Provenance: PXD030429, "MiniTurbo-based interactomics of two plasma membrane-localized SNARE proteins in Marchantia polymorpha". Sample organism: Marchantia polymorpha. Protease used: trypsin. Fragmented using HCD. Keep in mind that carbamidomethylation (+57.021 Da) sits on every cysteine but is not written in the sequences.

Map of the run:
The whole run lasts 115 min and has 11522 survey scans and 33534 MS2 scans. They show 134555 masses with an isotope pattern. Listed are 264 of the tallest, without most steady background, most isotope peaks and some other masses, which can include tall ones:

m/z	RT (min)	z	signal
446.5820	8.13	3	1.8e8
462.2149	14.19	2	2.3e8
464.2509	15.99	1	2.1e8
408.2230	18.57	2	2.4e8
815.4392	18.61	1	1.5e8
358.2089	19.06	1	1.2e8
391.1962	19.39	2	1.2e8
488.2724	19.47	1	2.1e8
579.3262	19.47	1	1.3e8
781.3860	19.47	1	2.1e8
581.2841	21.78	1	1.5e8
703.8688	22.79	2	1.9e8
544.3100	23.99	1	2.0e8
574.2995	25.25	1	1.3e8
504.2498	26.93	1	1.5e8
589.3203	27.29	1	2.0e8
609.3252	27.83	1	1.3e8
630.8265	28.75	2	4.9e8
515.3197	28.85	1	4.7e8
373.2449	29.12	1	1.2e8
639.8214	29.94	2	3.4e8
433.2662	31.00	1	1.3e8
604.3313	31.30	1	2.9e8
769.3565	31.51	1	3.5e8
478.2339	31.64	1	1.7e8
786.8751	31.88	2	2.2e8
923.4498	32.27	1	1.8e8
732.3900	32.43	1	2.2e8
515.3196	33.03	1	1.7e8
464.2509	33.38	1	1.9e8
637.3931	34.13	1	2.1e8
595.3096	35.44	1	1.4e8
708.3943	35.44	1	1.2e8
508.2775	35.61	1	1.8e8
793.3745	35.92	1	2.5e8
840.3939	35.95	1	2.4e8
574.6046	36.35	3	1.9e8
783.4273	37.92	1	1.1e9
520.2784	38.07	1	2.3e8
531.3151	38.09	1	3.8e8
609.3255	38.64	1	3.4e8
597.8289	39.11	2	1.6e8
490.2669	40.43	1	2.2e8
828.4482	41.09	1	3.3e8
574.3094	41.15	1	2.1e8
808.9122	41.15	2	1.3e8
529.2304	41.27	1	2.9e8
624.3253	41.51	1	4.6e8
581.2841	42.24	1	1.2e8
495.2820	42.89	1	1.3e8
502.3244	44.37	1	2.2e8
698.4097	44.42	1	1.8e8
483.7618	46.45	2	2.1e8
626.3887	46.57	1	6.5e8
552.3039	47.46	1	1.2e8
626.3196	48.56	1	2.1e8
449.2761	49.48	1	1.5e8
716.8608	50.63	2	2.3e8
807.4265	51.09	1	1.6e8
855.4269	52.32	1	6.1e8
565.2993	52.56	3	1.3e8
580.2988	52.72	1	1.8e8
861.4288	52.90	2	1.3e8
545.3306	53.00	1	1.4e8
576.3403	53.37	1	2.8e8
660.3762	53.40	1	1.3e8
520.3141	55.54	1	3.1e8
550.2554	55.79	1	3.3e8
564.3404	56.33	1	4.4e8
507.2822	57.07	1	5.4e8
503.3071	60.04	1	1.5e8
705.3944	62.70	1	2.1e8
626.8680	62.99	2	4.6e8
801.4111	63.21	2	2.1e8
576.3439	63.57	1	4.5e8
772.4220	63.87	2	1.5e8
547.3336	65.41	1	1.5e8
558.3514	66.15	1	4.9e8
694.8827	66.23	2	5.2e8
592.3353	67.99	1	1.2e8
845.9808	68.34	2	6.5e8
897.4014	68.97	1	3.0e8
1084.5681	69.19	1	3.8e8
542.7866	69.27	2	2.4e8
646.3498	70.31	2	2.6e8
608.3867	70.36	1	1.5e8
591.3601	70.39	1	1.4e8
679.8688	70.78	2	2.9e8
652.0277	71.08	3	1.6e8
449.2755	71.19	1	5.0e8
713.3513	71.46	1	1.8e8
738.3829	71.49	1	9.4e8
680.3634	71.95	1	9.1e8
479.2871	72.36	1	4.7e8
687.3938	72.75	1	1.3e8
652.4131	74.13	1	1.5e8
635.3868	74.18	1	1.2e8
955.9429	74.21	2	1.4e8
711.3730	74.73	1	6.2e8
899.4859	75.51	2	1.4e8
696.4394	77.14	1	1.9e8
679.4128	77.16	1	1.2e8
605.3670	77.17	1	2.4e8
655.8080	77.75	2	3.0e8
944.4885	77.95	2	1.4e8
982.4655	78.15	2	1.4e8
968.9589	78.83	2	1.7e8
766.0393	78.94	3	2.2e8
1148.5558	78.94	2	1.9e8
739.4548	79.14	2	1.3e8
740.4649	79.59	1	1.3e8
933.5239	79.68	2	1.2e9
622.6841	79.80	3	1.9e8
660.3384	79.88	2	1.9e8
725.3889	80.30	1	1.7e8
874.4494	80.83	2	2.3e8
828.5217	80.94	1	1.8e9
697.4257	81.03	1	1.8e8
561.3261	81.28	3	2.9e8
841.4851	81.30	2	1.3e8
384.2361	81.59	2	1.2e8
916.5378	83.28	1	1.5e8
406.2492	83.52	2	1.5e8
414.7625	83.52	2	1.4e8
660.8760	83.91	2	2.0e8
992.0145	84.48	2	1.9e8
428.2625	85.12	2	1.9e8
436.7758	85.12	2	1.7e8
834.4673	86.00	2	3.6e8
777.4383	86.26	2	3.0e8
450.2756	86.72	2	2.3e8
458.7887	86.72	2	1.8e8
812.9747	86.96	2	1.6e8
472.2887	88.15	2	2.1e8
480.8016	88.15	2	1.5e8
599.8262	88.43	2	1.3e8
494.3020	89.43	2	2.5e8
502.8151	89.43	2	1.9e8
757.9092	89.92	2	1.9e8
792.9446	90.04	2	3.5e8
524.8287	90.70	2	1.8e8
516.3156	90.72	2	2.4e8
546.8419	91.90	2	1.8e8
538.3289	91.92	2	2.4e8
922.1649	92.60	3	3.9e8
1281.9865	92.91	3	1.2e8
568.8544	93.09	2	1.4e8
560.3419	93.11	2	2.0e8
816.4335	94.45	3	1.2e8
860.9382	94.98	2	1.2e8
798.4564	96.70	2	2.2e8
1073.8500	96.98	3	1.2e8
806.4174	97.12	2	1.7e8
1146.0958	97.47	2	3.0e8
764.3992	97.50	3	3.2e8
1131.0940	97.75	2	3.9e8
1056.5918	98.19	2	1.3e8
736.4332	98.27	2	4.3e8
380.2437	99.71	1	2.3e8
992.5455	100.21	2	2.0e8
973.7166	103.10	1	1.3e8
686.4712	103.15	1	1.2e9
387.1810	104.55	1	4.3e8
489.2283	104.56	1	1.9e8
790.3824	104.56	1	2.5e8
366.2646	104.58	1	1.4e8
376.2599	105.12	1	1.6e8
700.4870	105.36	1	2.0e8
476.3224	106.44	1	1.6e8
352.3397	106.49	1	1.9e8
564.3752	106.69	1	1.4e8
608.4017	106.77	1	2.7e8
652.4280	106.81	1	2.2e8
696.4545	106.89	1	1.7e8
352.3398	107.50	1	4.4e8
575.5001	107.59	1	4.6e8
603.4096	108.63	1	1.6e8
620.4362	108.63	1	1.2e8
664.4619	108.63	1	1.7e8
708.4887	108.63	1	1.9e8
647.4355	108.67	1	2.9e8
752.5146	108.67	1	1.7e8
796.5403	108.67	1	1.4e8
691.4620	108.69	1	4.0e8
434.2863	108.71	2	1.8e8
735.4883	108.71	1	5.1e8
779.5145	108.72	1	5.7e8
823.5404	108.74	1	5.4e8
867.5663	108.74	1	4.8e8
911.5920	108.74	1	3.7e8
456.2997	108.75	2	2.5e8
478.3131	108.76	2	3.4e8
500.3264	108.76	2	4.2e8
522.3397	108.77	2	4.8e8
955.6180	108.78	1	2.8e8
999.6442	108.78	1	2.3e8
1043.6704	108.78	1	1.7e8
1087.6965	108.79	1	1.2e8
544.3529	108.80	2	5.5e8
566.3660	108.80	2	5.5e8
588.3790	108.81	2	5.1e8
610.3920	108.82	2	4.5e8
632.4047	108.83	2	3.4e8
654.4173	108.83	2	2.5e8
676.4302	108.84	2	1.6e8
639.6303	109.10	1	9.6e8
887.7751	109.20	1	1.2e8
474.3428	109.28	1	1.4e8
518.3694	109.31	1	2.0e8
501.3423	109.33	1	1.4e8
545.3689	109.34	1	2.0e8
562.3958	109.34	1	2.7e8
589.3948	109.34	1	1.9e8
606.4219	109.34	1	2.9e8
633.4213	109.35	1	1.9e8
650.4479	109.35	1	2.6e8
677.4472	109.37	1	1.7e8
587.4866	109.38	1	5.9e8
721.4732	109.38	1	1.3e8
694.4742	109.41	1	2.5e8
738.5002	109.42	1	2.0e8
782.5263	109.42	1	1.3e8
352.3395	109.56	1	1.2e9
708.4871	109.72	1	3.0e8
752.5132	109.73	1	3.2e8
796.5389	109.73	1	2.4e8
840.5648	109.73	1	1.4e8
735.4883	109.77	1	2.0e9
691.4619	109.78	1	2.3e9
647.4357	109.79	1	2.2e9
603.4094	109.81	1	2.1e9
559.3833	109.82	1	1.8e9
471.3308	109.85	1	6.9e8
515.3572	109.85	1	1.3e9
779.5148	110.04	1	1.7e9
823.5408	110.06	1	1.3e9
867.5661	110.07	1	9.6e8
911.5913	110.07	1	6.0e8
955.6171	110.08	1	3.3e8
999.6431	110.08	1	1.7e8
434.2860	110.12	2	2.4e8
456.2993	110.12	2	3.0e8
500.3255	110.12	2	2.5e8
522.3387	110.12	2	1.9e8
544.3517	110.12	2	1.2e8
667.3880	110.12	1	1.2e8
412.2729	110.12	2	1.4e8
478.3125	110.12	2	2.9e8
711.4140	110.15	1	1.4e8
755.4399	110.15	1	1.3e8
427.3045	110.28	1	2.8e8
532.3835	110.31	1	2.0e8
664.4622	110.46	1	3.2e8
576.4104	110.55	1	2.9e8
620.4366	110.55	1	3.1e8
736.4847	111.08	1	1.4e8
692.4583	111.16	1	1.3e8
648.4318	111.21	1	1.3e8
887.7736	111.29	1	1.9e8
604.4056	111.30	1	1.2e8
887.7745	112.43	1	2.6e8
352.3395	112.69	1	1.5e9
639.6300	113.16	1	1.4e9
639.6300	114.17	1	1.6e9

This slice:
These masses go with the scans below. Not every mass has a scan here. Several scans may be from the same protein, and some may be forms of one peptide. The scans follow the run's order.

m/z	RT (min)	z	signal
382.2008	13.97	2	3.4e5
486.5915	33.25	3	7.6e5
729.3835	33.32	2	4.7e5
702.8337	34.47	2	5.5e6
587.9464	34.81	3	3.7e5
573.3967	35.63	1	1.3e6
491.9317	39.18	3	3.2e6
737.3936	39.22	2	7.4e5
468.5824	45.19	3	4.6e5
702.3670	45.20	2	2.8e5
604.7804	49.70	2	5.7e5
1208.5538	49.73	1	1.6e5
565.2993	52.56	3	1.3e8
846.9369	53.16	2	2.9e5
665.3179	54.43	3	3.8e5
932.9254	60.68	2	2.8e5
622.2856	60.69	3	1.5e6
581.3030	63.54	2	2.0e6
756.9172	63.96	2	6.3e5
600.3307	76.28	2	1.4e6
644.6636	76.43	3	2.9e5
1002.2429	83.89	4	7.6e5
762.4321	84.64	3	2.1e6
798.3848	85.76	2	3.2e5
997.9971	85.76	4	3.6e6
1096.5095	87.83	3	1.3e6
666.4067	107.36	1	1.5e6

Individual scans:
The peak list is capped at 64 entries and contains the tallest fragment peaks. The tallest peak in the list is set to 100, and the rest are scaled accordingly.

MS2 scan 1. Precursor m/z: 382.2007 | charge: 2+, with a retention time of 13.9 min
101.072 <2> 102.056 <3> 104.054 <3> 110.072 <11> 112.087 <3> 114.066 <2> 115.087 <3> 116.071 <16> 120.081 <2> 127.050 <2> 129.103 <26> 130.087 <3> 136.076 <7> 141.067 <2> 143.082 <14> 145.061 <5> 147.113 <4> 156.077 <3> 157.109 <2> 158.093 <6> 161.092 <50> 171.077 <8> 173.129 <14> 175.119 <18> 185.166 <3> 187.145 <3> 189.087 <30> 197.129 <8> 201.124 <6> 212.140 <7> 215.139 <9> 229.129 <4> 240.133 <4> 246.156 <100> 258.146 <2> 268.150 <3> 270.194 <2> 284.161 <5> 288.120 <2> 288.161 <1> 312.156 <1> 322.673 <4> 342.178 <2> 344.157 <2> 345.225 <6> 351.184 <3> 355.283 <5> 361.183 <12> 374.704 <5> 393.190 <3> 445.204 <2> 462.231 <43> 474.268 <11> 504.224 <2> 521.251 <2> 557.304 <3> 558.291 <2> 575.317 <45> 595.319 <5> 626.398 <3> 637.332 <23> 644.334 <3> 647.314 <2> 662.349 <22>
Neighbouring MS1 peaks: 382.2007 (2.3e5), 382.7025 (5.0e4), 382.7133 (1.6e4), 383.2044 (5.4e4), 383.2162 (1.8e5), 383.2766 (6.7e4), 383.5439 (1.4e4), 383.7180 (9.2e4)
Labelled peaks:
y1 +R 175.119
y2 +A 246.156
y3 +D 361.183
y4 +T 462.231
y5 +L 575.317
y5^2+ 288.161
y6 +S 662.349
b2 +TS 189.087
y1-H2O 157.109
y1-NH3 158.093
y2-NH3 229.129
y3-NH3 344.157
y4-NH3 445.204
y5-H2O 557.304
y5-NH3 558.291
y6-H2O 644.334
y6-H2O^2+ 322.673
b2-H2O 171.077
b3-H2O 284.161
a2 161.092
SL-CO internal 173.129
LT-CO internal 187.145
LT-H2O internal 197.129
SL internal 201.124
LT internal 215.139
TDA internal 288.120
immonium R-NH3 112.087
Shortlist:
#1 TSLTDAR | 99%
Source protein: Carbohydrate binding module family 25 domain-containing protein (AXG93_1712s1580, A0A176VYV4)

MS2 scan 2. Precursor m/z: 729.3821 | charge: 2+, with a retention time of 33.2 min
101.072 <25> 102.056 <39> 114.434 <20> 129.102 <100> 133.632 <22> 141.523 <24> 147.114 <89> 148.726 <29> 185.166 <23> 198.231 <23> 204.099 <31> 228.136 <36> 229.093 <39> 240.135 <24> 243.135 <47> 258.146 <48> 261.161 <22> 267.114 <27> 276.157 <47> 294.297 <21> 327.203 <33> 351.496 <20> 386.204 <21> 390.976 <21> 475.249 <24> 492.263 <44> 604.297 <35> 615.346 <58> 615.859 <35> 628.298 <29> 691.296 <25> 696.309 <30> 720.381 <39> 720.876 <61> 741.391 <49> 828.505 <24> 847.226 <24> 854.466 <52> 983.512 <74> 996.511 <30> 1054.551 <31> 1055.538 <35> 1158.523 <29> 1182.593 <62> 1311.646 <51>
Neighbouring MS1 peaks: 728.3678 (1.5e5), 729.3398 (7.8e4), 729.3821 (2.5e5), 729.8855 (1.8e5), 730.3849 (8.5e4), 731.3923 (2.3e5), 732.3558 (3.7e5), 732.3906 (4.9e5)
Labelled peaks:
y1 +K 147.114
y2 +E 276.157
y4 +AQ 475.249
y5 +E 604.297
b6 628.298
b7 +L 741.391
b8 +I 854.466
b9 +E 983.512
b9^2+ 492.263
b10 +A 1054.551
b11 +Q 1182.593
b12 +E 1311.646
y1-H2O 129.102
y2-H2O 258.146
y3-H2O 386.204
p-H2O^2+ 720.381
p-NH3^2+ 720.876
EL internal 243.135
immonium Q 101.072
immonium E 102.056
Shortlist:
#1 AAERAELIEAQEK | 99%
Source protein: Carbohydrate binding module family 25 domain-containing protein (AXG93_1712s1580, A0A176VYV4)

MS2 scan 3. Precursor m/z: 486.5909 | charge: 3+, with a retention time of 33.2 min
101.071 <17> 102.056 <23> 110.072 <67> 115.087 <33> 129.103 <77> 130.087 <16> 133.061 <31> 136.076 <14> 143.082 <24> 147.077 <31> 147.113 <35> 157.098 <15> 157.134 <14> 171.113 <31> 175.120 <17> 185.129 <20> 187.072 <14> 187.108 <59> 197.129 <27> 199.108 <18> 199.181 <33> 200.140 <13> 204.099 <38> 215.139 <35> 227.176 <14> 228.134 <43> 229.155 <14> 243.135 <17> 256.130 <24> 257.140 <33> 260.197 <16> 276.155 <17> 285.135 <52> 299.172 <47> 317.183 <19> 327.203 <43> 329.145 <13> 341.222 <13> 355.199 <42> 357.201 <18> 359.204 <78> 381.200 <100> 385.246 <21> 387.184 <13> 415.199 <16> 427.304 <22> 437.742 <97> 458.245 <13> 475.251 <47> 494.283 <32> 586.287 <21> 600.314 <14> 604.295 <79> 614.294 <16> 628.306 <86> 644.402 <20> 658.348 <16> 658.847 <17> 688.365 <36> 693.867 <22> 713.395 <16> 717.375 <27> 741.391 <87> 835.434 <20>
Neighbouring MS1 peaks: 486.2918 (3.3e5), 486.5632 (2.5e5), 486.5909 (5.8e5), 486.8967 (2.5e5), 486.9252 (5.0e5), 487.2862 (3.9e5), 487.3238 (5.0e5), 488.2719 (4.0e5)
Same neutral mass as scan 2, at another charge and at about the same time. Recurring here: scan 2's b6, b7, y1, y2, y4 and y5.
Labelled peaks:
y1 +K 147.113
y2 +E 276.155
y4 +AQ 475.251
y5 +E 604.295
y6 +I 717.375
y11^2+ 658.348
y12^2+ +A 693.867
b2 +AA 143.082
b6 628.306
b7 +L 741.391
y1-H2O 129.103
y1-NH3 130.087
y3-NH3 387.184
y5-H2O 586.287
a2 115.087
a6 600.314
a7 713.395
EAQ internal 329.145
immonium Q 101.071
immonium E 102.056
y11^2+ M+1 658.847
Shortlist:
#1 AAERAELIEAQEK | 99%
Source protein: Carbohydrate binding module family 25 domain-containing protein (AXG93_1712s1580, A0A176VYV4)

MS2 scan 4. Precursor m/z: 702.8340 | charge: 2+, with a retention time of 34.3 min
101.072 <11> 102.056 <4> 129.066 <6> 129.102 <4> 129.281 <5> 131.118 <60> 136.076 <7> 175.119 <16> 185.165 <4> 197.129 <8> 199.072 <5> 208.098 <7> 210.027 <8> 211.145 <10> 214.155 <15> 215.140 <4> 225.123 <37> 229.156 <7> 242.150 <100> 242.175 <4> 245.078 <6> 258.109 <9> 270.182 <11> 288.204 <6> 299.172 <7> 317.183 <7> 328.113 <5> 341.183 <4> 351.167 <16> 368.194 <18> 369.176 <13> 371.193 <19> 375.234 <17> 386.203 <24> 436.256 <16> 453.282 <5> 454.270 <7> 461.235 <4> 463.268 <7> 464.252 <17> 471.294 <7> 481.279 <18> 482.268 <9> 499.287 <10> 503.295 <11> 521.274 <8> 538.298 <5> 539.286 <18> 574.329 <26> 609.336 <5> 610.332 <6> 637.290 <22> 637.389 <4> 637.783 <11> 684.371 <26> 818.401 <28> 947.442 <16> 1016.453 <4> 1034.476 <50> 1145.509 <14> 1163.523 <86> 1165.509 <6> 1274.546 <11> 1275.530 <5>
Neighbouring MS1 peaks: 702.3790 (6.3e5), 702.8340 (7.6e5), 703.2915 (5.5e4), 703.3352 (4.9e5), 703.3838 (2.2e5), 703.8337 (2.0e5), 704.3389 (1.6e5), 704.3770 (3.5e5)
Labelled peaks:
y1 +R 175.119
y2 +L 288.204
y3 +S 375.234
y4 +Q 503.295
y5 +A 574.329
y7 +DE 818.401
y8 +E 947.442
y9 +S 1034.476
y10 +E 1163.523
b2 +LQ 242.150
b3 +E 371.193
y9-H2O 1016.453
y10-H2O 1145.509
y11-NH3 1274.546
y11-H2O^2+ 637.290
y11-NH3^2+ 637.783
b2-NH3 225.123
a2 214.155
ED internal 245.078
QE internal 258.109
immonium Q 101.072
immonium E 102.056
Shortlist:
#1 LQESEDEAQSLR | 99%
Source protein: Carbohydrate binding module family 25 domain-containing protein (AXG93_1712s1580, A0A176VYV4)

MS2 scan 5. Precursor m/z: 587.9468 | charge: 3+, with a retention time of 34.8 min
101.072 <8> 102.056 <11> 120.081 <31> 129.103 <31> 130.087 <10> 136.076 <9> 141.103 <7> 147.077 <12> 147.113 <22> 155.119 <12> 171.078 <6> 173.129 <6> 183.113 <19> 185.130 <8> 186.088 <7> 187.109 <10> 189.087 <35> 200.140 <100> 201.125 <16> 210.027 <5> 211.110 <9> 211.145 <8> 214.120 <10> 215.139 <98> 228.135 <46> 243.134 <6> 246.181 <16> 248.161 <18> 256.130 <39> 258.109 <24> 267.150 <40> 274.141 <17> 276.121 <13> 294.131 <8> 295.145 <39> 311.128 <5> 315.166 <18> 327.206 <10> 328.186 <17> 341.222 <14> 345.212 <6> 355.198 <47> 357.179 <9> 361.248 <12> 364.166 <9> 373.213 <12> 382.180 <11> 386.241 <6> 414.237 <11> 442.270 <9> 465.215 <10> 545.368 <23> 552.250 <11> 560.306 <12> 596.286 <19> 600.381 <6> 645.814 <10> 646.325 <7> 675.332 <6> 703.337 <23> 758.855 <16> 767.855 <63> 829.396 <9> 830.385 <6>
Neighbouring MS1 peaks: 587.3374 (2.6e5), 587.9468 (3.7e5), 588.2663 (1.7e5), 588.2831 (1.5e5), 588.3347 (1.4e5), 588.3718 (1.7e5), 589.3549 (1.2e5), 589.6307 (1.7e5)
Labelled peaks:
y1 +K 147.113
y2 +V 246.181
y5 +GQE 560.306
y6 +D 675.332
y11^2+ 596.286
y12^2+ +V 645.814
y13^2+ +D 703.337
y14^2+ +E 767.855
b2 +NL 228.135
b3 +E 357.179
y1-H2O 129.103
y1-NH3 130.087
y14-H2O^2+ 758.855
b2-NH3 211.110
a2 200.140
immonium Q 101.072
immonium E 102.056
Shortlist:
#1 NLEDVSRTGDDGQEVK | 99%
Source protein: Carbohydrate binding module family 25 domain-containing protein (AXG93_1712s1580, A0A176VYV4)

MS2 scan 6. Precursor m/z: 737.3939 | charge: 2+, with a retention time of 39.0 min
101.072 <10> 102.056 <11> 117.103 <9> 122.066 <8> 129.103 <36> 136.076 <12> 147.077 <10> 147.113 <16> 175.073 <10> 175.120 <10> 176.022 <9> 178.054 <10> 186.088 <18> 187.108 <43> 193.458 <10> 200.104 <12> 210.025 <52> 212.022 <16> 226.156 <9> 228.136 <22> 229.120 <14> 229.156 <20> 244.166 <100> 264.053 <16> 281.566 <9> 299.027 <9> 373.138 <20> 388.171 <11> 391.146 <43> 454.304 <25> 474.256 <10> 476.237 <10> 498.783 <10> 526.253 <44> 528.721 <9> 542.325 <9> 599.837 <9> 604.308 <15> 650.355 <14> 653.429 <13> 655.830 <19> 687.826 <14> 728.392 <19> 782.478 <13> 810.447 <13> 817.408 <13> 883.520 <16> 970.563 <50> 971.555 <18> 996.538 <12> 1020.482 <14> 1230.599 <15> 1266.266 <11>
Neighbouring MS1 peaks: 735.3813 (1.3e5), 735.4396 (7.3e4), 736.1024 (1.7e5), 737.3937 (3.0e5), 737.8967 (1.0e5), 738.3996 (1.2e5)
Labelled peaks:
y1 +K 147.113
y2 +P 244.166
y4 +PL 454.304
y6 +KA 653.429
y7 +E 782.478
y8 +T 883.520
y9 +S 970.563
y10^2+ +I 542.325
y11^2+ +D 599.837
y12^2+ +T 650.355
b2 +SS 175.073
b4 +TD 391.146
b10 1020.482
b12 +PL 1230.599
y1-H2O 129.103
y2-H2O 226.156
b4-H2O 373.138
b13-NH3^2+ 655.830
a2 147.077
p-H2O^2+ 728.392
DI internal 229.120
immonium E 102.056
Shortlist:
#1 SSTDISTEKAPLPK | 99%
Source protein: Carbohydrate binding module family 25 domain-containing protein (AXG93_1712s1580, A0A176VYV4)

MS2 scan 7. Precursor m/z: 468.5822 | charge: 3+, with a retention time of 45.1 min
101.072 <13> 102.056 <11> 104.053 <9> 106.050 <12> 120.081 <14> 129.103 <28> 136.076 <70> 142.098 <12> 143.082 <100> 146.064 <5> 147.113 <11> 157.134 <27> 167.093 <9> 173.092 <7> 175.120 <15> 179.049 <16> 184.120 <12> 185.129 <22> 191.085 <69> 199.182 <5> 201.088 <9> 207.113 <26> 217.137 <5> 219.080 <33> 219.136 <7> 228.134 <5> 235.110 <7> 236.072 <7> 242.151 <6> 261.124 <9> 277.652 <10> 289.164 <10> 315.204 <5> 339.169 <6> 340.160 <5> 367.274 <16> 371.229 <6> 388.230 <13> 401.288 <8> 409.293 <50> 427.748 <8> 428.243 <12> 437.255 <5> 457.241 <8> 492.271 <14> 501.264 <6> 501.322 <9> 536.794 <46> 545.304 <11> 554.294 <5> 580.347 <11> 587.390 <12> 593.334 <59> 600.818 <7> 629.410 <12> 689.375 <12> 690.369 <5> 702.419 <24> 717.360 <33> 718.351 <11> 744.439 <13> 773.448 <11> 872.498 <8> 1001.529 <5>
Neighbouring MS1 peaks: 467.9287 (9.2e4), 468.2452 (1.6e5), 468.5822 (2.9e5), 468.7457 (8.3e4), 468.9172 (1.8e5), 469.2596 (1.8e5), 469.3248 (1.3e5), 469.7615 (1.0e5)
Labelled peaks:
y1 +R 175.120
y2 +N 289.164
y3 +V 388.230
y4 +L 501.322
y5 +K 629.410
y5^2+ 315.204
y6 +D 744.439
y7 +Q 872.498
y8 +E 1001.529
y9^2+ +A 536.794
y10^2+ +L 593.334
b2 +SM 219.080
y7-H2O^2+ 427.748
y7-NH3^2+ 428.243
y8-H2O^2+ 492.271
a2 191.085
immonium Q 101.072
immonium E 102.056
immonium M 104.053
Shortlist:
#1 SMLAEQDKLVNR | 99%
Source protein: Carbohydrate binding module family 25 domain-containing protein (AXG93_1712s1580, A0A176VYV4)

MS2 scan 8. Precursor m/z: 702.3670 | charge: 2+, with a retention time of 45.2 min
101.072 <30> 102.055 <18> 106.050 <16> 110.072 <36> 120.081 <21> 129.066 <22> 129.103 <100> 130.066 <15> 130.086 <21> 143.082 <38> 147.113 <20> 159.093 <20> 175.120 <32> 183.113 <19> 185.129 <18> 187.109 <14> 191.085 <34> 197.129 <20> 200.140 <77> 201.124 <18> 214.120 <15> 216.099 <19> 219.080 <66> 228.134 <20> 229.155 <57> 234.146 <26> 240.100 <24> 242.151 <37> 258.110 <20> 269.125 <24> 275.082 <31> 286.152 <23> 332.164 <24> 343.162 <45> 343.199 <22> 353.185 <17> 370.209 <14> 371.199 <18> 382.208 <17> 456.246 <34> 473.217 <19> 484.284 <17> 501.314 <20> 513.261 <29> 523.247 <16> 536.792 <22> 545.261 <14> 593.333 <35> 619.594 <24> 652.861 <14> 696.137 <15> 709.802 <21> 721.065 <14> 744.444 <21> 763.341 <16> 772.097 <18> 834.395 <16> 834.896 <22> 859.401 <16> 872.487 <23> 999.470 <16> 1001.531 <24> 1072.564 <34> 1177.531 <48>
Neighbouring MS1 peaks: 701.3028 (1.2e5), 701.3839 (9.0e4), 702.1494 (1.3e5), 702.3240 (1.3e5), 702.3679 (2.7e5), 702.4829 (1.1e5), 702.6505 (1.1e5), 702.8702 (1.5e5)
The same neutral mass as scan 7, at another charge and at about the same time. Shared peaks include scan 7's b2, y1, y4, y6, y7, y8, y9^2+ and y10^2+.
Labelled peaks:
y1 +R 175.120
y4 +LVN 501.314
y6 +DK 744.444
y7 +Q 872.487
y8 +E 1001.531
y9 +A 1072.564
y9^2+ 536.792
y10^2+ +L 593.333
b2 +SM 219.080
b3 +L 332.164
y3-NH3 371.199
y4-NH3 484.284
b9-NH3 999.470
a2 191.085
immonium Q 101.072
immonium E 102.055
Shortlist:
#1 SMLAEQDKLVNR | 99%
Source protein: Carbohydrate binding module family 25 domain-containing protein (AXG93_1712s1580, A0A176VYV4)

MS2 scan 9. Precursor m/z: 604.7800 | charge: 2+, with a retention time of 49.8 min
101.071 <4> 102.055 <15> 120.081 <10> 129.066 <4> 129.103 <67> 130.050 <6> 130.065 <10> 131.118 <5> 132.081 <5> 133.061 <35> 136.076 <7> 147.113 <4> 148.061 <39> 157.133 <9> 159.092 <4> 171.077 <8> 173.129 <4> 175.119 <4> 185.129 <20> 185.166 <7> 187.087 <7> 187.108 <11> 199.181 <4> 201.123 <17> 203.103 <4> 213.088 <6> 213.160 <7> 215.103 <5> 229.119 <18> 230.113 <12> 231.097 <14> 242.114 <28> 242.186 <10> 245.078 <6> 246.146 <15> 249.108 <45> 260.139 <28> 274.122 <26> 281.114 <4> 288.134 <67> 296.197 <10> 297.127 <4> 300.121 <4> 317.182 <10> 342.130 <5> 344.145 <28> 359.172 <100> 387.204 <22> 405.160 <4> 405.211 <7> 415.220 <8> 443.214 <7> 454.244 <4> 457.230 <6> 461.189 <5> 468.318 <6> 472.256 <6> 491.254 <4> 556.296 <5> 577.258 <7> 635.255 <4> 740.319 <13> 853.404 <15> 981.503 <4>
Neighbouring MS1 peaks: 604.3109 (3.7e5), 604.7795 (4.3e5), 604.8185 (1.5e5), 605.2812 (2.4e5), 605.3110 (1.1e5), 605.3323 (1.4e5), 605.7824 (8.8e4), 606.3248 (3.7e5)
Labelled peaks:
y1 +E 148.061
y2 +T 249.108
b2 +VE 229.119
b3 +D 344.145
b4 +V 443.214
b5 +L 556.296
y1-H2O 130.050
y2-H2O 231.097
y4-H2O 461.189
y6-H2O 635.255
a2 201.123
a4 415.220
SSTE internal 405.160
EDVL internal 457.230
immonium E 102.055
Shortlist:
#1 VEDVLSSTETE | 99%
Source protein: Carbohydrate binding module family 25 domain-containing protein (AXG93_1712s1580, A0A176VYV4)

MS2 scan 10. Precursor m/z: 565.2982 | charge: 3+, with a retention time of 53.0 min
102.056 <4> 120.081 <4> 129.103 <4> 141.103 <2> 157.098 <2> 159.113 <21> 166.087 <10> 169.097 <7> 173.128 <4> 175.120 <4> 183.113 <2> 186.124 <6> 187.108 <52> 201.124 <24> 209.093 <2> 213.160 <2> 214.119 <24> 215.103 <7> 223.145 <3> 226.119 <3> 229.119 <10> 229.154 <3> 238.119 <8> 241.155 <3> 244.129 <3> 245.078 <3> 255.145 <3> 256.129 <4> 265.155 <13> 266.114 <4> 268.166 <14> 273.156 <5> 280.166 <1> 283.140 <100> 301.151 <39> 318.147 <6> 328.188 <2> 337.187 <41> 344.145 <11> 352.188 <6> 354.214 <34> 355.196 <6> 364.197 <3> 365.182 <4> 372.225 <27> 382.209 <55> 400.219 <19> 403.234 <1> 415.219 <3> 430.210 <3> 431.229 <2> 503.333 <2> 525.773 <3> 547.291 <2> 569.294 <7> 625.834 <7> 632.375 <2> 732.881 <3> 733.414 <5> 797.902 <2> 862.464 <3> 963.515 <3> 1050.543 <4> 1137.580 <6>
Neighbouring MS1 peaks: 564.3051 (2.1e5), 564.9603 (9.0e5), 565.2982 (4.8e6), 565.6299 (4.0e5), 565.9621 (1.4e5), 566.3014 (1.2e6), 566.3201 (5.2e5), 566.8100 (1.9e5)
Labelled peaks:
y1 +R 175.120
y4 +SLK 503.333
y5 +E 632.375
y6 +T 733.414
y7 +E 862.464
y8 +T 963.515
y9 +S 1050.543
y9^2+ 525.773
y10 +S 1137.580
y10^2+ 569.294
y11^2+ +L 625.834
y13^2+ +DV 732.881
b2 +VE 229.119
b3 +D 344.145
a2 201.124
immonium E 102.056
Shortlist:
#1 VEDVLSSTETESLKR selected as M+1 | 90%
Source protein: Carbohydrate binding module family 25 domain-containing protein (AXG93_1712s1580, A0A176VYV4)

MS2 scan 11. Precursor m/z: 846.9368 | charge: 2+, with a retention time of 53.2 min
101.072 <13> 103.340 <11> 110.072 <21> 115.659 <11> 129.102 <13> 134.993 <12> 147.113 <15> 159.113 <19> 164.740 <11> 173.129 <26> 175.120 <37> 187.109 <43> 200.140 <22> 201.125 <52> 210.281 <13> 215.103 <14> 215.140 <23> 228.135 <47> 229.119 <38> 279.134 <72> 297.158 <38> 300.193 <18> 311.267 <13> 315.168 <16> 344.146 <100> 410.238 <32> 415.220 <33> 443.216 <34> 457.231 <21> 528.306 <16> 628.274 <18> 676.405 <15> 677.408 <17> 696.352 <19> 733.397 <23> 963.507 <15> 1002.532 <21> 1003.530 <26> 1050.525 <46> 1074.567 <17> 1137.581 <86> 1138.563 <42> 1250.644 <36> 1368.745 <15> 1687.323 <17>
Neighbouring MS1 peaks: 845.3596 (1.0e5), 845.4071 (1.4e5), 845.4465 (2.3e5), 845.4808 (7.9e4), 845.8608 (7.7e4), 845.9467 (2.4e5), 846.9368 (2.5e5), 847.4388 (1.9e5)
Relative to scan 9, the neutral mass is about 484.31 Da heavier. Recurring here: that scan's b2, b3 and b4.
Labelled peaks:
y1 +R 175.120
y8 963.507
y10 +SS 1137.581
y11 +L 1250.644
b2 +VE 229.119
b3 +D 344.146
b4 +V 443.216
a2 201.125
a4 415.220
VLS internal 300.193
EDVL internal 457.231
Shortlist:
#1 VEDVLSSTETESLKR | 99%
Source protein: Carbohydrate binding module family 25 domain-containing protein (AXG93_1712s1580, A0A176VYV4)

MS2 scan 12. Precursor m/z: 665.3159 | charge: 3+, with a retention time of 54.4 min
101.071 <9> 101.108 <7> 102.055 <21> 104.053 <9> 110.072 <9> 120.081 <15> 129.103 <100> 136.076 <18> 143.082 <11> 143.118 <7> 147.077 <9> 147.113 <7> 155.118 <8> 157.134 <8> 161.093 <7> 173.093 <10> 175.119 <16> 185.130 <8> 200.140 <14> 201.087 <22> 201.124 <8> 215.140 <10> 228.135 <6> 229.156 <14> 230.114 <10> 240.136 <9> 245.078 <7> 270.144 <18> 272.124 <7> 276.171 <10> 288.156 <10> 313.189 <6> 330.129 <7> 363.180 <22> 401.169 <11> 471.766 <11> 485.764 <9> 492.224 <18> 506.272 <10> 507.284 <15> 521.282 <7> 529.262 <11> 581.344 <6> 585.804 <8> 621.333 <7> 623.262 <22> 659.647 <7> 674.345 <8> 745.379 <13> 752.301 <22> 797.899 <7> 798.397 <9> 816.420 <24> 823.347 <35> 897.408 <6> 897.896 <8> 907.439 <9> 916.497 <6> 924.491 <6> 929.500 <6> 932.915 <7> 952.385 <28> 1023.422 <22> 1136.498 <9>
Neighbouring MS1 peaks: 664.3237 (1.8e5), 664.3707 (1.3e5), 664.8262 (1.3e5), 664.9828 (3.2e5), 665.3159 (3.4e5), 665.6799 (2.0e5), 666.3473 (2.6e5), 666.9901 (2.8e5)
Labelled peaks:
y1 +R 175.119
y3 +GM 363.180
y4 +E 492.224
y5 +M 623.262
y6 +E 752.301
y7 +A 823.347
y8 +E 952.385
y9 +A 1023.422
y10 +L 1136.498
y16^2+ 897.408
b2 +KA 200.140
b5 +AEE 529.262
b9^2+ 485.764
b10^2+ +A 521.282
b11^2+ +E 585.804
a1 101.108
AAE internal 272.124
AEE internal 330.129
AAEE internal 401.169
immonium E 102.055
immonium M 104.053
Shortlist:
#1 KAAEEKAELAEAEMEGMR selected as M+1 | 99%
Source protein: Carbohydrate binding module family 25 domain-containing protein (AXG93_1712s1580, A0A176VYV4)

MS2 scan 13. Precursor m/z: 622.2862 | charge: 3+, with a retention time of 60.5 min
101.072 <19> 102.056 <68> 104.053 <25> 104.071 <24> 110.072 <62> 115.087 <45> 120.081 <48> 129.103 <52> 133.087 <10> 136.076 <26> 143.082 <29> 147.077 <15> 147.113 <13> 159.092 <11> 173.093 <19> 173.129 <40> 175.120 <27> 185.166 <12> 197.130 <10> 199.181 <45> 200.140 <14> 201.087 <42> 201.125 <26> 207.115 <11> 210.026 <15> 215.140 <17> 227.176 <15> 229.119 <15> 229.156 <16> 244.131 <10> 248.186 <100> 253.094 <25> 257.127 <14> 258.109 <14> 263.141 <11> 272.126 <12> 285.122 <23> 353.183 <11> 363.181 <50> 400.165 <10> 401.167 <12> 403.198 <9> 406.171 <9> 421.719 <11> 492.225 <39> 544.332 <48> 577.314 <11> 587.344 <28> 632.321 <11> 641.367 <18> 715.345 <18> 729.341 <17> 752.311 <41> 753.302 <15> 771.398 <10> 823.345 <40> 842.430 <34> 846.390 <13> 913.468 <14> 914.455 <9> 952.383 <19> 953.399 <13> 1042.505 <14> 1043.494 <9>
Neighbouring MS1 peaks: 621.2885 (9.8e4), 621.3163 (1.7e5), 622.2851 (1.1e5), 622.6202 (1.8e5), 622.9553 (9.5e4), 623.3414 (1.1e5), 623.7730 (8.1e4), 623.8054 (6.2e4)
Labelled peaks:
y1 +R 175.120
y3 +GM 363.181
y4 +E 492.225
y6 +EM 752.311
y7 +A 823.345
y8 +E 952.383
b2 +AA 143.082
b3 +E 272.126
b4 +E 401.167
b7 +KAE 729.341
b8 +L 842.430
b8^2+ 421.719
b9 +A 913.468
b10 +E 1042.505
a2 115.087
a3 244.131
immonium E 102.056
immonium M 104.053
Shortlist:
#1 AAEEKAELAEAEMEGMR | 99%
Source protein: Carbohydrate binding module family 25 domain-containing protein (AXG93_1712s1580, A0A176VYV4)

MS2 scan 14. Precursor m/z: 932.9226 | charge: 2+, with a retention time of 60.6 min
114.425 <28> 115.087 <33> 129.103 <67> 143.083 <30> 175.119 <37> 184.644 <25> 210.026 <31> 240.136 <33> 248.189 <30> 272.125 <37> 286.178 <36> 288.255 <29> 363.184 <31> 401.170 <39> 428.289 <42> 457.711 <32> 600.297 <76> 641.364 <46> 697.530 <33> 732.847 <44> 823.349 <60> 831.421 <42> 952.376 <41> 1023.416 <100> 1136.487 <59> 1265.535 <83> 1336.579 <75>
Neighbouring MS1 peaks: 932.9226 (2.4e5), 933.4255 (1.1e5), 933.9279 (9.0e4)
Same neutral mass as scan 13, at another charge and at about the same time. Shared peaks include that scan's b2, b3, b4, y1, y3, y7 and y8.
Labelled peaks:
y1 +R 175.119
y3 +GM 363.184
y7 823.349
y8 +E 952.376
y9 +A 1023.416
y10 +L 1136.487
y11 +E 1265.535
y12 +A 1336.579
y13^2+ +K 732.847
b2 +AA 143.083
b3 +E 272.125
b4 +E 401.170
b6 +KA 600.297
a2 115.087
Shortlist:
#1 AAEEKAELAEAEMEGMR | 99%
Source protein: Carbohydrate binding module family 25 domain-containing protein (AXG93_1712s1580, A0A176VYV4)

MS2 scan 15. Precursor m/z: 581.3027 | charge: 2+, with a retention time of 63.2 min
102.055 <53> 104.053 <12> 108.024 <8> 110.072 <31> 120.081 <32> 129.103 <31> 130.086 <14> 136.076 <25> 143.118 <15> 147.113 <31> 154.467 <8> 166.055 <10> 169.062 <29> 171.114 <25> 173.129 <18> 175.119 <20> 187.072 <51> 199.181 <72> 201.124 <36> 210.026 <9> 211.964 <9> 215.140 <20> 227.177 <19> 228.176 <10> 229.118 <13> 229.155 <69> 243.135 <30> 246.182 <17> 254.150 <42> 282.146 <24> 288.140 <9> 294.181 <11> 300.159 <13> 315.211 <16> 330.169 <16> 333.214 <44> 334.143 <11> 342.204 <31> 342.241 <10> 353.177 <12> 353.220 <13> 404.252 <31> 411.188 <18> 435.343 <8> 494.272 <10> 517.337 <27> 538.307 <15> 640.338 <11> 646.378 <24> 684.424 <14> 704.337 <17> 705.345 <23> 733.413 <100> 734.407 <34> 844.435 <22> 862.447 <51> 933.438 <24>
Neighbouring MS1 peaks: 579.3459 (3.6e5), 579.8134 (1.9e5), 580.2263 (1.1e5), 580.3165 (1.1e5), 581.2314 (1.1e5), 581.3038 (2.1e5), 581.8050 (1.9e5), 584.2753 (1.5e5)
Labelled peaks:
y1 +K 147.113
y2 +V 246.182
y3 +S 333.214
y4 +A 404.252
y5 +L 517.337
y6 +E 646.378
y7 +S 733.413
y8 +E 862.447
b2 +EG 187.072
b3 +L 300.159
y1-H2O 129.103
y1-NH3 130.086
y2-NH3 229.155
b2-H2O 169.062
b3-H2O 282.146
b4-H2O 411.188
a1 102.055
GL-CO internal 143.118
GL internal 171.114
LE-CO internal 215.140
LE internal 243.135
LES internal 330.169
Shortlist:
#1 EGLESELASVK | 99%
Source protein: Carbohydrate binding module family 25 domain-containing protein (AXG93_1712s1580, A0A176VYV4)

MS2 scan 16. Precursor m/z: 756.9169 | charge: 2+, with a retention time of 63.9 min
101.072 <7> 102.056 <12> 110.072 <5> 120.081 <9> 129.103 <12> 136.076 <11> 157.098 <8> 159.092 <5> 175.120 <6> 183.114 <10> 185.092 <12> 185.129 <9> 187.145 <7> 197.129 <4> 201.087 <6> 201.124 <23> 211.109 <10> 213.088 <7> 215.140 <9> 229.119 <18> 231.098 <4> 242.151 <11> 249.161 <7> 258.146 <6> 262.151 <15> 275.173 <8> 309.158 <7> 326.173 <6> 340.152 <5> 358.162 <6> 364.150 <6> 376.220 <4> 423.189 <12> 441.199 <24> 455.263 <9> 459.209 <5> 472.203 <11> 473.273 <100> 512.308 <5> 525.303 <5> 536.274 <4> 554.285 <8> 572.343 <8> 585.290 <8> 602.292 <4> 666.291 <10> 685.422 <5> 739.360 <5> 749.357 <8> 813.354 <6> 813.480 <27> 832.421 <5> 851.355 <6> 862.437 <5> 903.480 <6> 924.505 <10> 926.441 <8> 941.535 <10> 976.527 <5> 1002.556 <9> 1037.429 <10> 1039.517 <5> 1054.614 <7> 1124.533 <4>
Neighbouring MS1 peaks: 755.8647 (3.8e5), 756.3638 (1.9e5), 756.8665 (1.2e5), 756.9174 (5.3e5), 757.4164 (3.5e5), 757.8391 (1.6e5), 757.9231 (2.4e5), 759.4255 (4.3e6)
Labelled peaks:
y2 +QK 275.173
y3 +T 376.220
y4 +P 473.273
y5 +V 572.343
y6 +L 685.422
y8 +GA 813.480
y9 +Q 941.535
y10 +L 1054.614
b2 +EV 229.119
b3 +E 358.162
b4 +T 459.209
y1-H2O 129.103
y2-NH3 258.146
y4-H2O 455.263
y9-NH3 924.505
b2-H2O 211.109
b3-H2O 340.152
b4-H2O 441.199
b5-H2O 554.285
b7-H2O 739.360
a1 102.056
a2 201.124
AL internal 185.129
TL-CO internal 187.145
VP internal 197.129
ET-H2O internal 213.088
TL internal 215.140
ET internal 231.098
LQ internal 242.151
immonium Q 101.072
Shortlist:
#1 EVETLQGALVPTQK | 99%
Source protein: Carbohydrate binding module family 25 domain-containing protein (AXG93_1712s1580, A0A176VYV4)
Looks chimeric with: SPTGEIIFGGETM[Oxidation]R, 2+, precursor 755.86. Ions: y1 175.120, b2 185.092, b5 472.203, b6 585.290, y6 666.291, y7 813.354, y8 926.441

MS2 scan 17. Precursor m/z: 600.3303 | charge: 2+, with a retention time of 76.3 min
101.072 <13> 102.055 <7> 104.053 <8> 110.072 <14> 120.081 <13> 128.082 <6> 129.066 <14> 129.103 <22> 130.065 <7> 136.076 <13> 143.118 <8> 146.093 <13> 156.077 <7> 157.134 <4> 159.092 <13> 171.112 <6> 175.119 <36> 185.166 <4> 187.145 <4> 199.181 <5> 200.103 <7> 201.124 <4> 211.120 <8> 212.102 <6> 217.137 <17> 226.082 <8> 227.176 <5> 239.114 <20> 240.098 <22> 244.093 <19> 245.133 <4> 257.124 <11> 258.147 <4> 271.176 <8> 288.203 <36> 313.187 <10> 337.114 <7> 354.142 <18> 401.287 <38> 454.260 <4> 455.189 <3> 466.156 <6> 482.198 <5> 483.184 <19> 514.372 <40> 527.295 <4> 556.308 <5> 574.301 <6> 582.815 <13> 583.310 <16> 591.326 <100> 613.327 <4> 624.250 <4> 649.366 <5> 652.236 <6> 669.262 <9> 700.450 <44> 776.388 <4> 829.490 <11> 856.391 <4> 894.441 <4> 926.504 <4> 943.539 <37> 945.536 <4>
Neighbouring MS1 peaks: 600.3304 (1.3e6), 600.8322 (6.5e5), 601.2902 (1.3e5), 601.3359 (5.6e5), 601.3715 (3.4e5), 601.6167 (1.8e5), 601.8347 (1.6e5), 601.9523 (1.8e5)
Labelled peaks:
y1 +R 175.119
y2 +L 288.203
y3 +I 401.287
y4 +L 514.372
y5 +W 700.450
y6 +E 829.490
y7 +N 943.539
b2 +QQ 257.124
y2-NH3 271.176
y7-NH3 926.504
y8-H2O^2+ 527.295
b2-H2O 239.114
b2-NH3 240.098
b3-NH3 354.142
b4-H2O 482.198
b4-NH3 483.184
b5-NH3 669.262
b7-H2O 894.441
a1 101.072
p-H2O^2+ 591.326
LI-CO internal 199.181
NE-H2O internal 226.082
LI internal 227.176
NE internal 244.093
immonium E 102.055
immonium W 159.092
Shortlist:
#1 QQNEWLILR | 99%
Source protein: Carbohydrate binding module family 25 domain-containing protein (AXG93_1712s1580, A0A176VYV4)

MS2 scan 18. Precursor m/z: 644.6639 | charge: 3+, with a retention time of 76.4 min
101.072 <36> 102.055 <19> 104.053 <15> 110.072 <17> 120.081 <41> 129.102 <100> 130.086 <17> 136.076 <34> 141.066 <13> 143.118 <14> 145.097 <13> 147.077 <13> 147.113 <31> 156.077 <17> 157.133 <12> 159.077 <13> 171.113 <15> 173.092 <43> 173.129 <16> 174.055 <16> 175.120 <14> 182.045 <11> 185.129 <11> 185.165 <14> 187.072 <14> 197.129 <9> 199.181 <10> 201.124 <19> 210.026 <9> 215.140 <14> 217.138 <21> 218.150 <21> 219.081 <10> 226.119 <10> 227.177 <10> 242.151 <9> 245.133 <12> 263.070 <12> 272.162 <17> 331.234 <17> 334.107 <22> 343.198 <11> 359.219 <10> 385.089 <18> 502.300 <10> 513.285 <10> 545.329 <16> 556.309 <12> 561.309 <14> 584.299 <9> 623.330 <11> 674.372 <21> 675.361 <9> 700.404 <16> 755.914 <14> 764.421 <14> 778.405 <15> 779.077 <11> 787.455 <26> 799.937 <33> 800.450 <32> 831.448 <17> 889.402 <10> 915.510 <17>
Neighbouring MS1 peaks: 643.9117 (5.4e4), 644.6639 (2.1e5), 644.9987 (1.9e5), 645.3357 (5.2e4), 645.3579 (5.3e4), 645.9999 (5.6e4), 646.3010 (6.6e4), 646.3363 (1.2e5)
Labelled peaks:
y1 +K 147.113
y2 +A 218.150
y3 +L 331.234
y5 +VD 545.329
y6 +E 674.372
y7 +L 787.455
y8 +Q 915.510
y13^2+ 764.421
y14^2+ +A 799.937
b2 +AD 187.072
b3 +M[Oxidation] 334.107
b8 889.402
y1-H2O 129.102
y1-NH3 130.086
y2-NH3 201.124
y9-H2O^2+ 513.285
y13-NH3^2+ 755.914
a2 159.077
p-CH4SO^3+ 623.330
immonium Q 101.072
immonium E 102.055
immonium M 104.053
Shortlist:
#1 ADM[Oxidation]AENKIQQLEVDLAK | 99%
Source protein: Carbohydrate binding module family 25 domain-containing protein (AXG93_1712s1580, A0A176VYV4)

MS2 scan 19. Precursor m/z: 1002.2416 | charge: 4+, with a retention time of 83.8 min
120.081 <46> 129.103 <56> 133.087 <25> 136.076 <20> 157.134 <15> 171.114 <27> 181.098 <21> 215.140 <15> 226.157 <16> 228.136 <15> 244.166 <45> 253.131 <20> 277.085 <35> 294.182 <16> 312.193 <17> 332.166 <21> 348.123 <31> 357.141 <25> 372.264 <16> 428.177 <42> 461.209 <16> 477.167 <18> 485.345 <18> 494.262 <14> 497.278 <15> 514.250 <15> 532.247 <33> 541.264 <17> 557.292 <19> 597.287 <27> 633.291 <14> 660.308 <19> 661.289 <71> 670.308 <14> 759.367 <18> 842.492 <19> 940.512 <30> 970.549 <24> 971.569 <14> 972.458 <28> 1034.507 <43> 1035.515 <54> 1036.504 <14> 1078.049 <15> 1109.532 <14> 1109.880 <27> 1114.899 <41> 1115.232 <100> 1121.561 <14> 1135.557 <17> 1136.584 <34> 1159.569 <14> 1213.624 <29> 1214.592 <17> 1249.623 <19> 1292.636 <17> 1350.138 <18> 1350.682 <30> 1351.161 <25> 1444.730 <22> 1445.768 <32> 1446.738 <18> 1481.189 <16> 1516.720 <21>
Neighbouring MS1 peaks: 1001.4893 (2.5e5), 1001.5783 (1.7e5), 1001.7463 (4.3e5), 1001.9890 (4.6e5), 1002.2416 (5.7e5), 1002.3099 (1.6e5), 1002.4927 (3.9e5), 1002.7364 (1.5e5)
Labelled peaks:
y2 +PK 244.166
y3 +K 372.264
y4 +L 485.345
y7 +LED 842.492
y8 +Q 970.549
y16^2+ 940.512
y19^2+ +SGM 1078.049
y20^2+ +D 1135.557
y22^2+ +GV 1213.624
y24^2+ +SA 1292.636
y25^2+ +D 1350.138
y31^3+ 1114.899
b3 +LAM[Oxidation] 332.166
b4 +E 461.209
b5 +A 532.247
b6 +E 661.289
b9 +PTL 972.458
y1-H2O 129.103
y2-H2O 226.157
b6-CH4SO 597.287
a2 157.134
a6 633.291
AGV internal 228.136
PTL-H2O internal 294.182
PTL internal 312.193
AM[Oxidation]E internal 348.123
M[Oxidation]EAE internal 477.167
immonium F 120.081
y31^3+ M+1 1115.232
Shortlist:
#1 LAM[Oxidation]EAEPTLANFDSAGVDSGMPKDVENNIQLEDLKPK selected as M+3 | 85%
#2 LAM[Oxidation]EAEPTLAN[Deamidated]FDSAGVDSGMPKDVENNIQLEDLKPK selected as M+2 | 5%
Source protein: Carbohydrate binding module family 25 domain-containing protein (AXG93_1712s1580, A0A176VYV4)

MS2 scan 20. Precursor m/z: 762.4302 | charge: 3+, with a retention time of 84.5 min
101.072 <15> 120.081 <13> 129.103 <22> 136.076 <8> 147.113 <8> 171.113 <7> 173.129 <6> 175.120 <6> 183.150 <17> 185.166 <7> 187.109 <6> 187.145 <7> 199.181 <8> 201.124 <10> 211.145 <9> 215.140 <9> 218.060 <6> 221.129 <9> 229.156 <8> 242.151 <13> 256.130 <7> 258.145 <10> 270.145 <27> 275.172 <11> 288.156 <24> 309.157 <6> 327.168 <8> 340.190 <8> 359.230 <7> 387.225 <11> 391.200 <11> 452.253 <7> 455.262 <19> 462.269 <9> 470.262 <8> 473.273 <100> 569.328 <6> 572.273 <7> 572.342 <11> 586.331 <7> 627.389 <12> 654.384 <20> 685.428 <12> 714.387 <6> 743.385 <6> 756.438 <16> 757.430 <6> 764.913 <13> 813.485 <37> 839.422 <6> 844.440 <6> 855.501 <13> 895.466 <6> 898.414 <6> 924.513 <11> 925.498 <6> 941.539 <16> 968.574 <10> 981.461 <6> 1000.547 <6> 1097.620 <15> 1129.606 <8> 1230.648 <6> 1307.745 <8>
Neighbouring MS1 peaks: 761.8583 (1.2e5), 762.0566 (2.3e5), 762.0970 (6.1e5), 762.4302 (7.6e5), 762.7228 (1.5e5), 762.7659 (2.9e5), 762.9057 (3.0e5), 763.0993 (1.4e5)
Labelled peaks:
y1 +K 147.113
y2 +Q 275.172
y4 +PT 473.273
y5 +V 572.342
y6 +L 685.428
y8 +GA 813.485
y9 +Q 941.539
b3 +SSL 288.156
b4 +V 387.225
b11 1129.606
b12 +T 1230.648
b15^2+ +LQG 764.913
y1-H2O 129.103
y2-NH3 258.145
y4-H2O 455.262
y9-NH3 924.513
y9-H2O^2+ 462.269
b3-H2O 270.145
b5-H2O 470.262
b6-H2O 569.328
a4 359.230
SL-CO internal 173.129
TL-CO internal 187.145
SL internal 201.124
TL internal 215.140
LQ internal 242.151
PTQ-H2O internal 309.157
PTQ internal 327.168
immonium Q 101.072
Shortlist:
#1 SSLVTVGKEVETLQGALVPTQK selected as M+1 | 99%
Source protein: Carbohydrate binding module family 25 domain-containing protein (AXG93_1712s1580, A0A176VYV4)

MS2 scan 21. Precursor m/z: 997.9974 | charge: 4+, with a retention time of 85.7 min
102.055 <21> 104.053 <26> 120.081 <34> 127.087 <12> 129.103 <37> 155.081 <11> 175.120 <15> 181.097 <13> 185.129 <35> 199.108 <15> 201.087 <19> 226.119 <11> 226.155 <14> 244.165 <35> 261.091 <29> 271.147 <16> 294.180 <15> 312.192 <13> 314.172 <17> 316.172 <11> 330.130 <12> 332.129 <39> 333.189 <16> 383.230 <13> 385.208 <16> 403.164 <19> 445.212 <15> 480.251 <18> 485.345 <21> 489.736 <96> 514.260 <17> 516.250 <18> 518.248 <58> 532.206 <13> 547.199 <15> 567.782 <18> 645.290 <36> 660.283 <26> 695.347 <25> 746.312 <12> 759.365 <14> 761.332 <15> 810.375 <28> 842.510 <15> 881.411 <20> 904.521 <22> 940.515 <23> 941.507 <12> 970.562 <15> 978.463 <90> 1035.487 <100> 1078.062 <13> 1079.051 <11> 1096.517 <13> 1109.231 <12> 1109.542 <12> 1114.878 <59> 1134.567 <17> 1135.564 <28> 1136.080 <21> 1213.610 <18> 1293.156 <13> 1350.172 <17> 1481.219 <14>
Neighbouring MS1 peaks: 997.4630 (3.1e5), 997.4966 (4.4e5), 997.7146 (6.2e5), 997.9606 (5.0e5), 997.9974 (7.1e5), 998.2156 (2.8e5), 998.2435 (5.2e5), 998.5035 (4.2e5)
Labelled peaks:
y2 +PK 244.165
y4 +LK 485.345
y7 +LED 842.510
y8 +Q 970.562
y16^2+ 940.515
y19^2+ +SGM 1078.062
y20^2+ +D 1135.564
y22^2+ +GV 1213.610
y25^2+ +DSA 1350.172
y31^3+ 1114.878
b2 +LA 185.129
b3 +M 316.172
b4 +E 445.212
b5 +A 516.250
b6 +E 645.290
y1-H2O 129.103
y2-H2O 226.155
PTL-H2O internal 294.180
PTL internal 312.192
EAE internal 330.130
AME internal 332.129
PTLA internal 383.230
AMEA internal 403.164
immonium E 102.055
immonium M 104.053
immonium F 120.081
Shortlist:
#1 LAMEAEPTLANFDSAGVDSGMPKDVENNIQLEDLKPK selected as M+2 | 75%
#2 LAMEAEPTLAN[Deamidated]FDSAGVDSGMPKDVENNIQLEDLKPK selected as M+1 | 10%
Source protein: Carbohydrate binding module family 25 domain-containing protein (AXG93_1712s1580, A0A176VYV4)

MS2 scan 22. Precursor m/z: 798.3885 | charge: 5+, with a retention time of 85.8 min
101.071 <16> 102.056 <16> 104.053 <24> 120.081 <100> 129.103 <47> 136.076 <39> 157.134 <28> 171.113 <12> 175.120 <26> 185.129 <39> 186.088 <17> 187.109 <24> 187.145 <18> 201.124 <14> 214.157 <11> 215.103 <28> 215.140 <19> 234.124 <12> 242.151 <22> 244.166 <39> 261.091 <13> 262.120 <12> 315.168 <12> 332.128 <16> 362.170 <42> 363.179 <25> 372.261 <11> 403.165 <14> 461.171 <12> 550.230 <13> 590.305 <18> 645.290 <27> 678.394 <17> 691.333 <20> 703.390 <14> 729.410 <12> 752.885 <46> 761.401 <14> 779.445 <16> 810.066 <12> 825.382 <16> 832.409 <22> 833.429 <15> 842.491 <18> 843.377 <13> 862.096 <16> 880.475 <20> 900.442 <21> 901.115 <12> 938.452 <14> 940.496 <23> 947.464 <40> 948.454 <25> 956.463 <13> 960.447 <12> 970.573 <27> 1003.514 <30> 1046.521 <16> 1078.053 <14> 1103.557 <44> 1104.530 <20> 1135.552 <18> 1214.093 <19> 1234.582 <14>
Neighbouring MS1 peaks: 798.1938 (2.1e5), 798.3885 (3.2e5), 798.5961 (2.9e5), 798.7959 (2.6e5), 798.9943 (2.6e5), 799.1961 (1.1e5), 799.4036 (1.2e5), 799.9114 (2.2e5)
Labelled peaks:
y2 +PK 244.166
y3 +K 372.261
y6 +EDL 729.410
y7 +L 842.491
y8 +Q 970.573
y16^2+ 940.496
y19^2+ +SGM 1078.053
y20^2+ +D 1135.552
y24^3+ 862.096
y25^3+ +D 900.442
b2 +LA 185.129
b6 645.290
b8 +PT 843.377
b9 +L 956.463
y1-H2O 129.103
b8-H2O 825.382
b9-H2O 938.452
a2 157.134
AME internal 332.128
AMEA internal 403.165
MEAE internal 461.171
immonium Q 101.071
immonium E 102.056
immonium M 104.053
immonium F 120.081
Shortlist:
#1 LAMEAEPTLAN[Deamidated]FDSAGVDSGMPKDVENNIQLEDLKPK | 75%
#2 LAMEAEPTLANFDSAGVDSGMPKDVENNIQLEDLKPK selected as M+1 | 10%
Source protein: Carbohydrate binding module family 25 domain-containing protein (AXG93_1712s1580, A0A176VYV4)

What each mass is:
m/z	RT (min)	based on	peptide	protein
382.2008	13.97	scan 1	TSLTDAR	Carbohydrate binding module family 25 domain-containing protein (A0A176VYV4)
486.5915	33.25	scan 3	AAERAELIEAQEK	Carbohydrate binding module family 25 domain-containing protein (A0A176VYV4)
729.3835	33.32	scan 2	AAERAELIEAQEK	Carbohydrate binding module family 25 domain-containing protein (A0A176VYV4)
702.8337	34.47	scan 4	LQESEDEAQSLR	Carbohydrate binding module family 25 domain-containing protein (A0A176VYV4)
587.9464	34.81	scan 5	NLEDVSRTGDDGQEVK	Carbohydrate binding module family 25 domain-containing protein (A0A176VYV4)
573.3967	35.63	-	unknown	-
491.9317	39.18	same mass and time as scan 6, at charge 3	SSTDISTEKAPLPK	Carbohydrate binding module family 25 domain-containing protein (A0A176VYV4)
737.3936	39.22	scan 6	SSTDISTEKAPLPK	Carbohydrate binding module family 25 domain-containing protein (A0A176VYV4)
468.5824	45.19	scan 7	SMLAEQDKLVNR	Carbohydrate binding module family 25 domain-containing protein (A0A176VYV4)
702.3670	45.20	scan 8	SMLAEQDKLVNR	Carbohydrate binding module family 25 domain-containing protein (A0A176VYV4)
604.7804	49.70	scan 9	VEDVLSSTETE	Carbohydrate binding module family 25 domain-containing protein (A0A176VYV4)
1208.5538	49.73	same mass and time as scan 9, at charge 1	VEDVLSSTETE	Carbohydrate binding module family 25 domain-containing protein (A0A176VYV4)
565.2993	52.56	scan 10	VEDVLSSTETESLKR selected as M+1	Carbohydrate binding module family 25 domain-containing protein (A0A176VYV4)
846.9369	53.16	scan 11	VEDVLSSTETESLKR	Carbohydrate binding module family 25 domain-containing protein (A0A176VYV4)
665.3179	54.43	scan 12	KAAEEKAELAEAEMEGMR selected as M+1	Carbohydrate binding module family 25 domain-containing protein (A0A176VYV4)
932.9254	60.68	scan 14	AAEEKAELAEAEMEGMR	Carbohydrate binding module family 25 domain-containing protein (A0A176VYV4)
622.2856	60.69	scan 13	AAEEKAELAEAEMEGMR	Carbohydrate binding module family 25 domain-containing protein (A0A176VYV4)
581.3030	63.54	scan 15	EGLESELASVK	Carbohydrate binding module family 25 domain-containing protein (A0A176VYV4)
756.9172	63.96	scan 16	EVETLQGALVPTQK	Carbohydrate binding module family 25 domain-containing protein (A0A176VYV4)
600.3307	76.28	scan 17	QQNEWLILR	Carbohydrate binding module family 25 domain-containing protein (A0A176VYV4)
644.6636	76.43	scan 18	ADM[Oxidation]AENKIQQLEVDLAK	Carbohydrate binding module family 25 domain-containing protein (A0A176VYV4)
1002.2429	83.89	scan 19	LAM[Oxidation]EAEPTLANFDSAGVDSGMPKDVENNIQLEDLKPK selected as M+3	Carbohydrate binding module family 25 domain-containing protein (A0A176VYV4)
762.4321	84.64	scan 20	SSLVTVGKEVETLQGALVPTQK selected as M+1	Carbohydrate binding module family 25 domain-containing protein (A0A176VYV4)
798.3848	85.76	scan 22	LAMEAEPTLAN[Deamidated]FDSAGVDSGMPKDVENNIQLEDLKPK (uncertain)	Carbohydrate binding module family 25 domain-containing protein (A0A176VYV4)
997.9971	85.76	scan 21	LAMEAEPTLANFDSAGVDSGMPKDVENNIQLEDLKPK selected as M+2 (uncertain)	Carbohydrate binding module family 25 domain-containing protein (A0A176VYV4)
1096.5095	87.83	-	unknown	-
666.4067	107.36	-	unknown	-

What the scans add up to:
- Scans 1, 2, 3, 4, 5, 6, 7, 8, 9, 10, 11, 12, 13, 14, 15, 16, 17, 18, 19, 20, 21 and 22: 16 peptides of Carbohydrate binding module family 25 domain-containing protein (AXG93_1712s1580, A0A176VYV4). These scans cover residues 733-769, 830-843, 895-909, 928-944, 960-966, 989-1000, 1056-1075, 1086-1098, 1109-1120, 1174-1213 and 1253-1268 of its 1361 residues.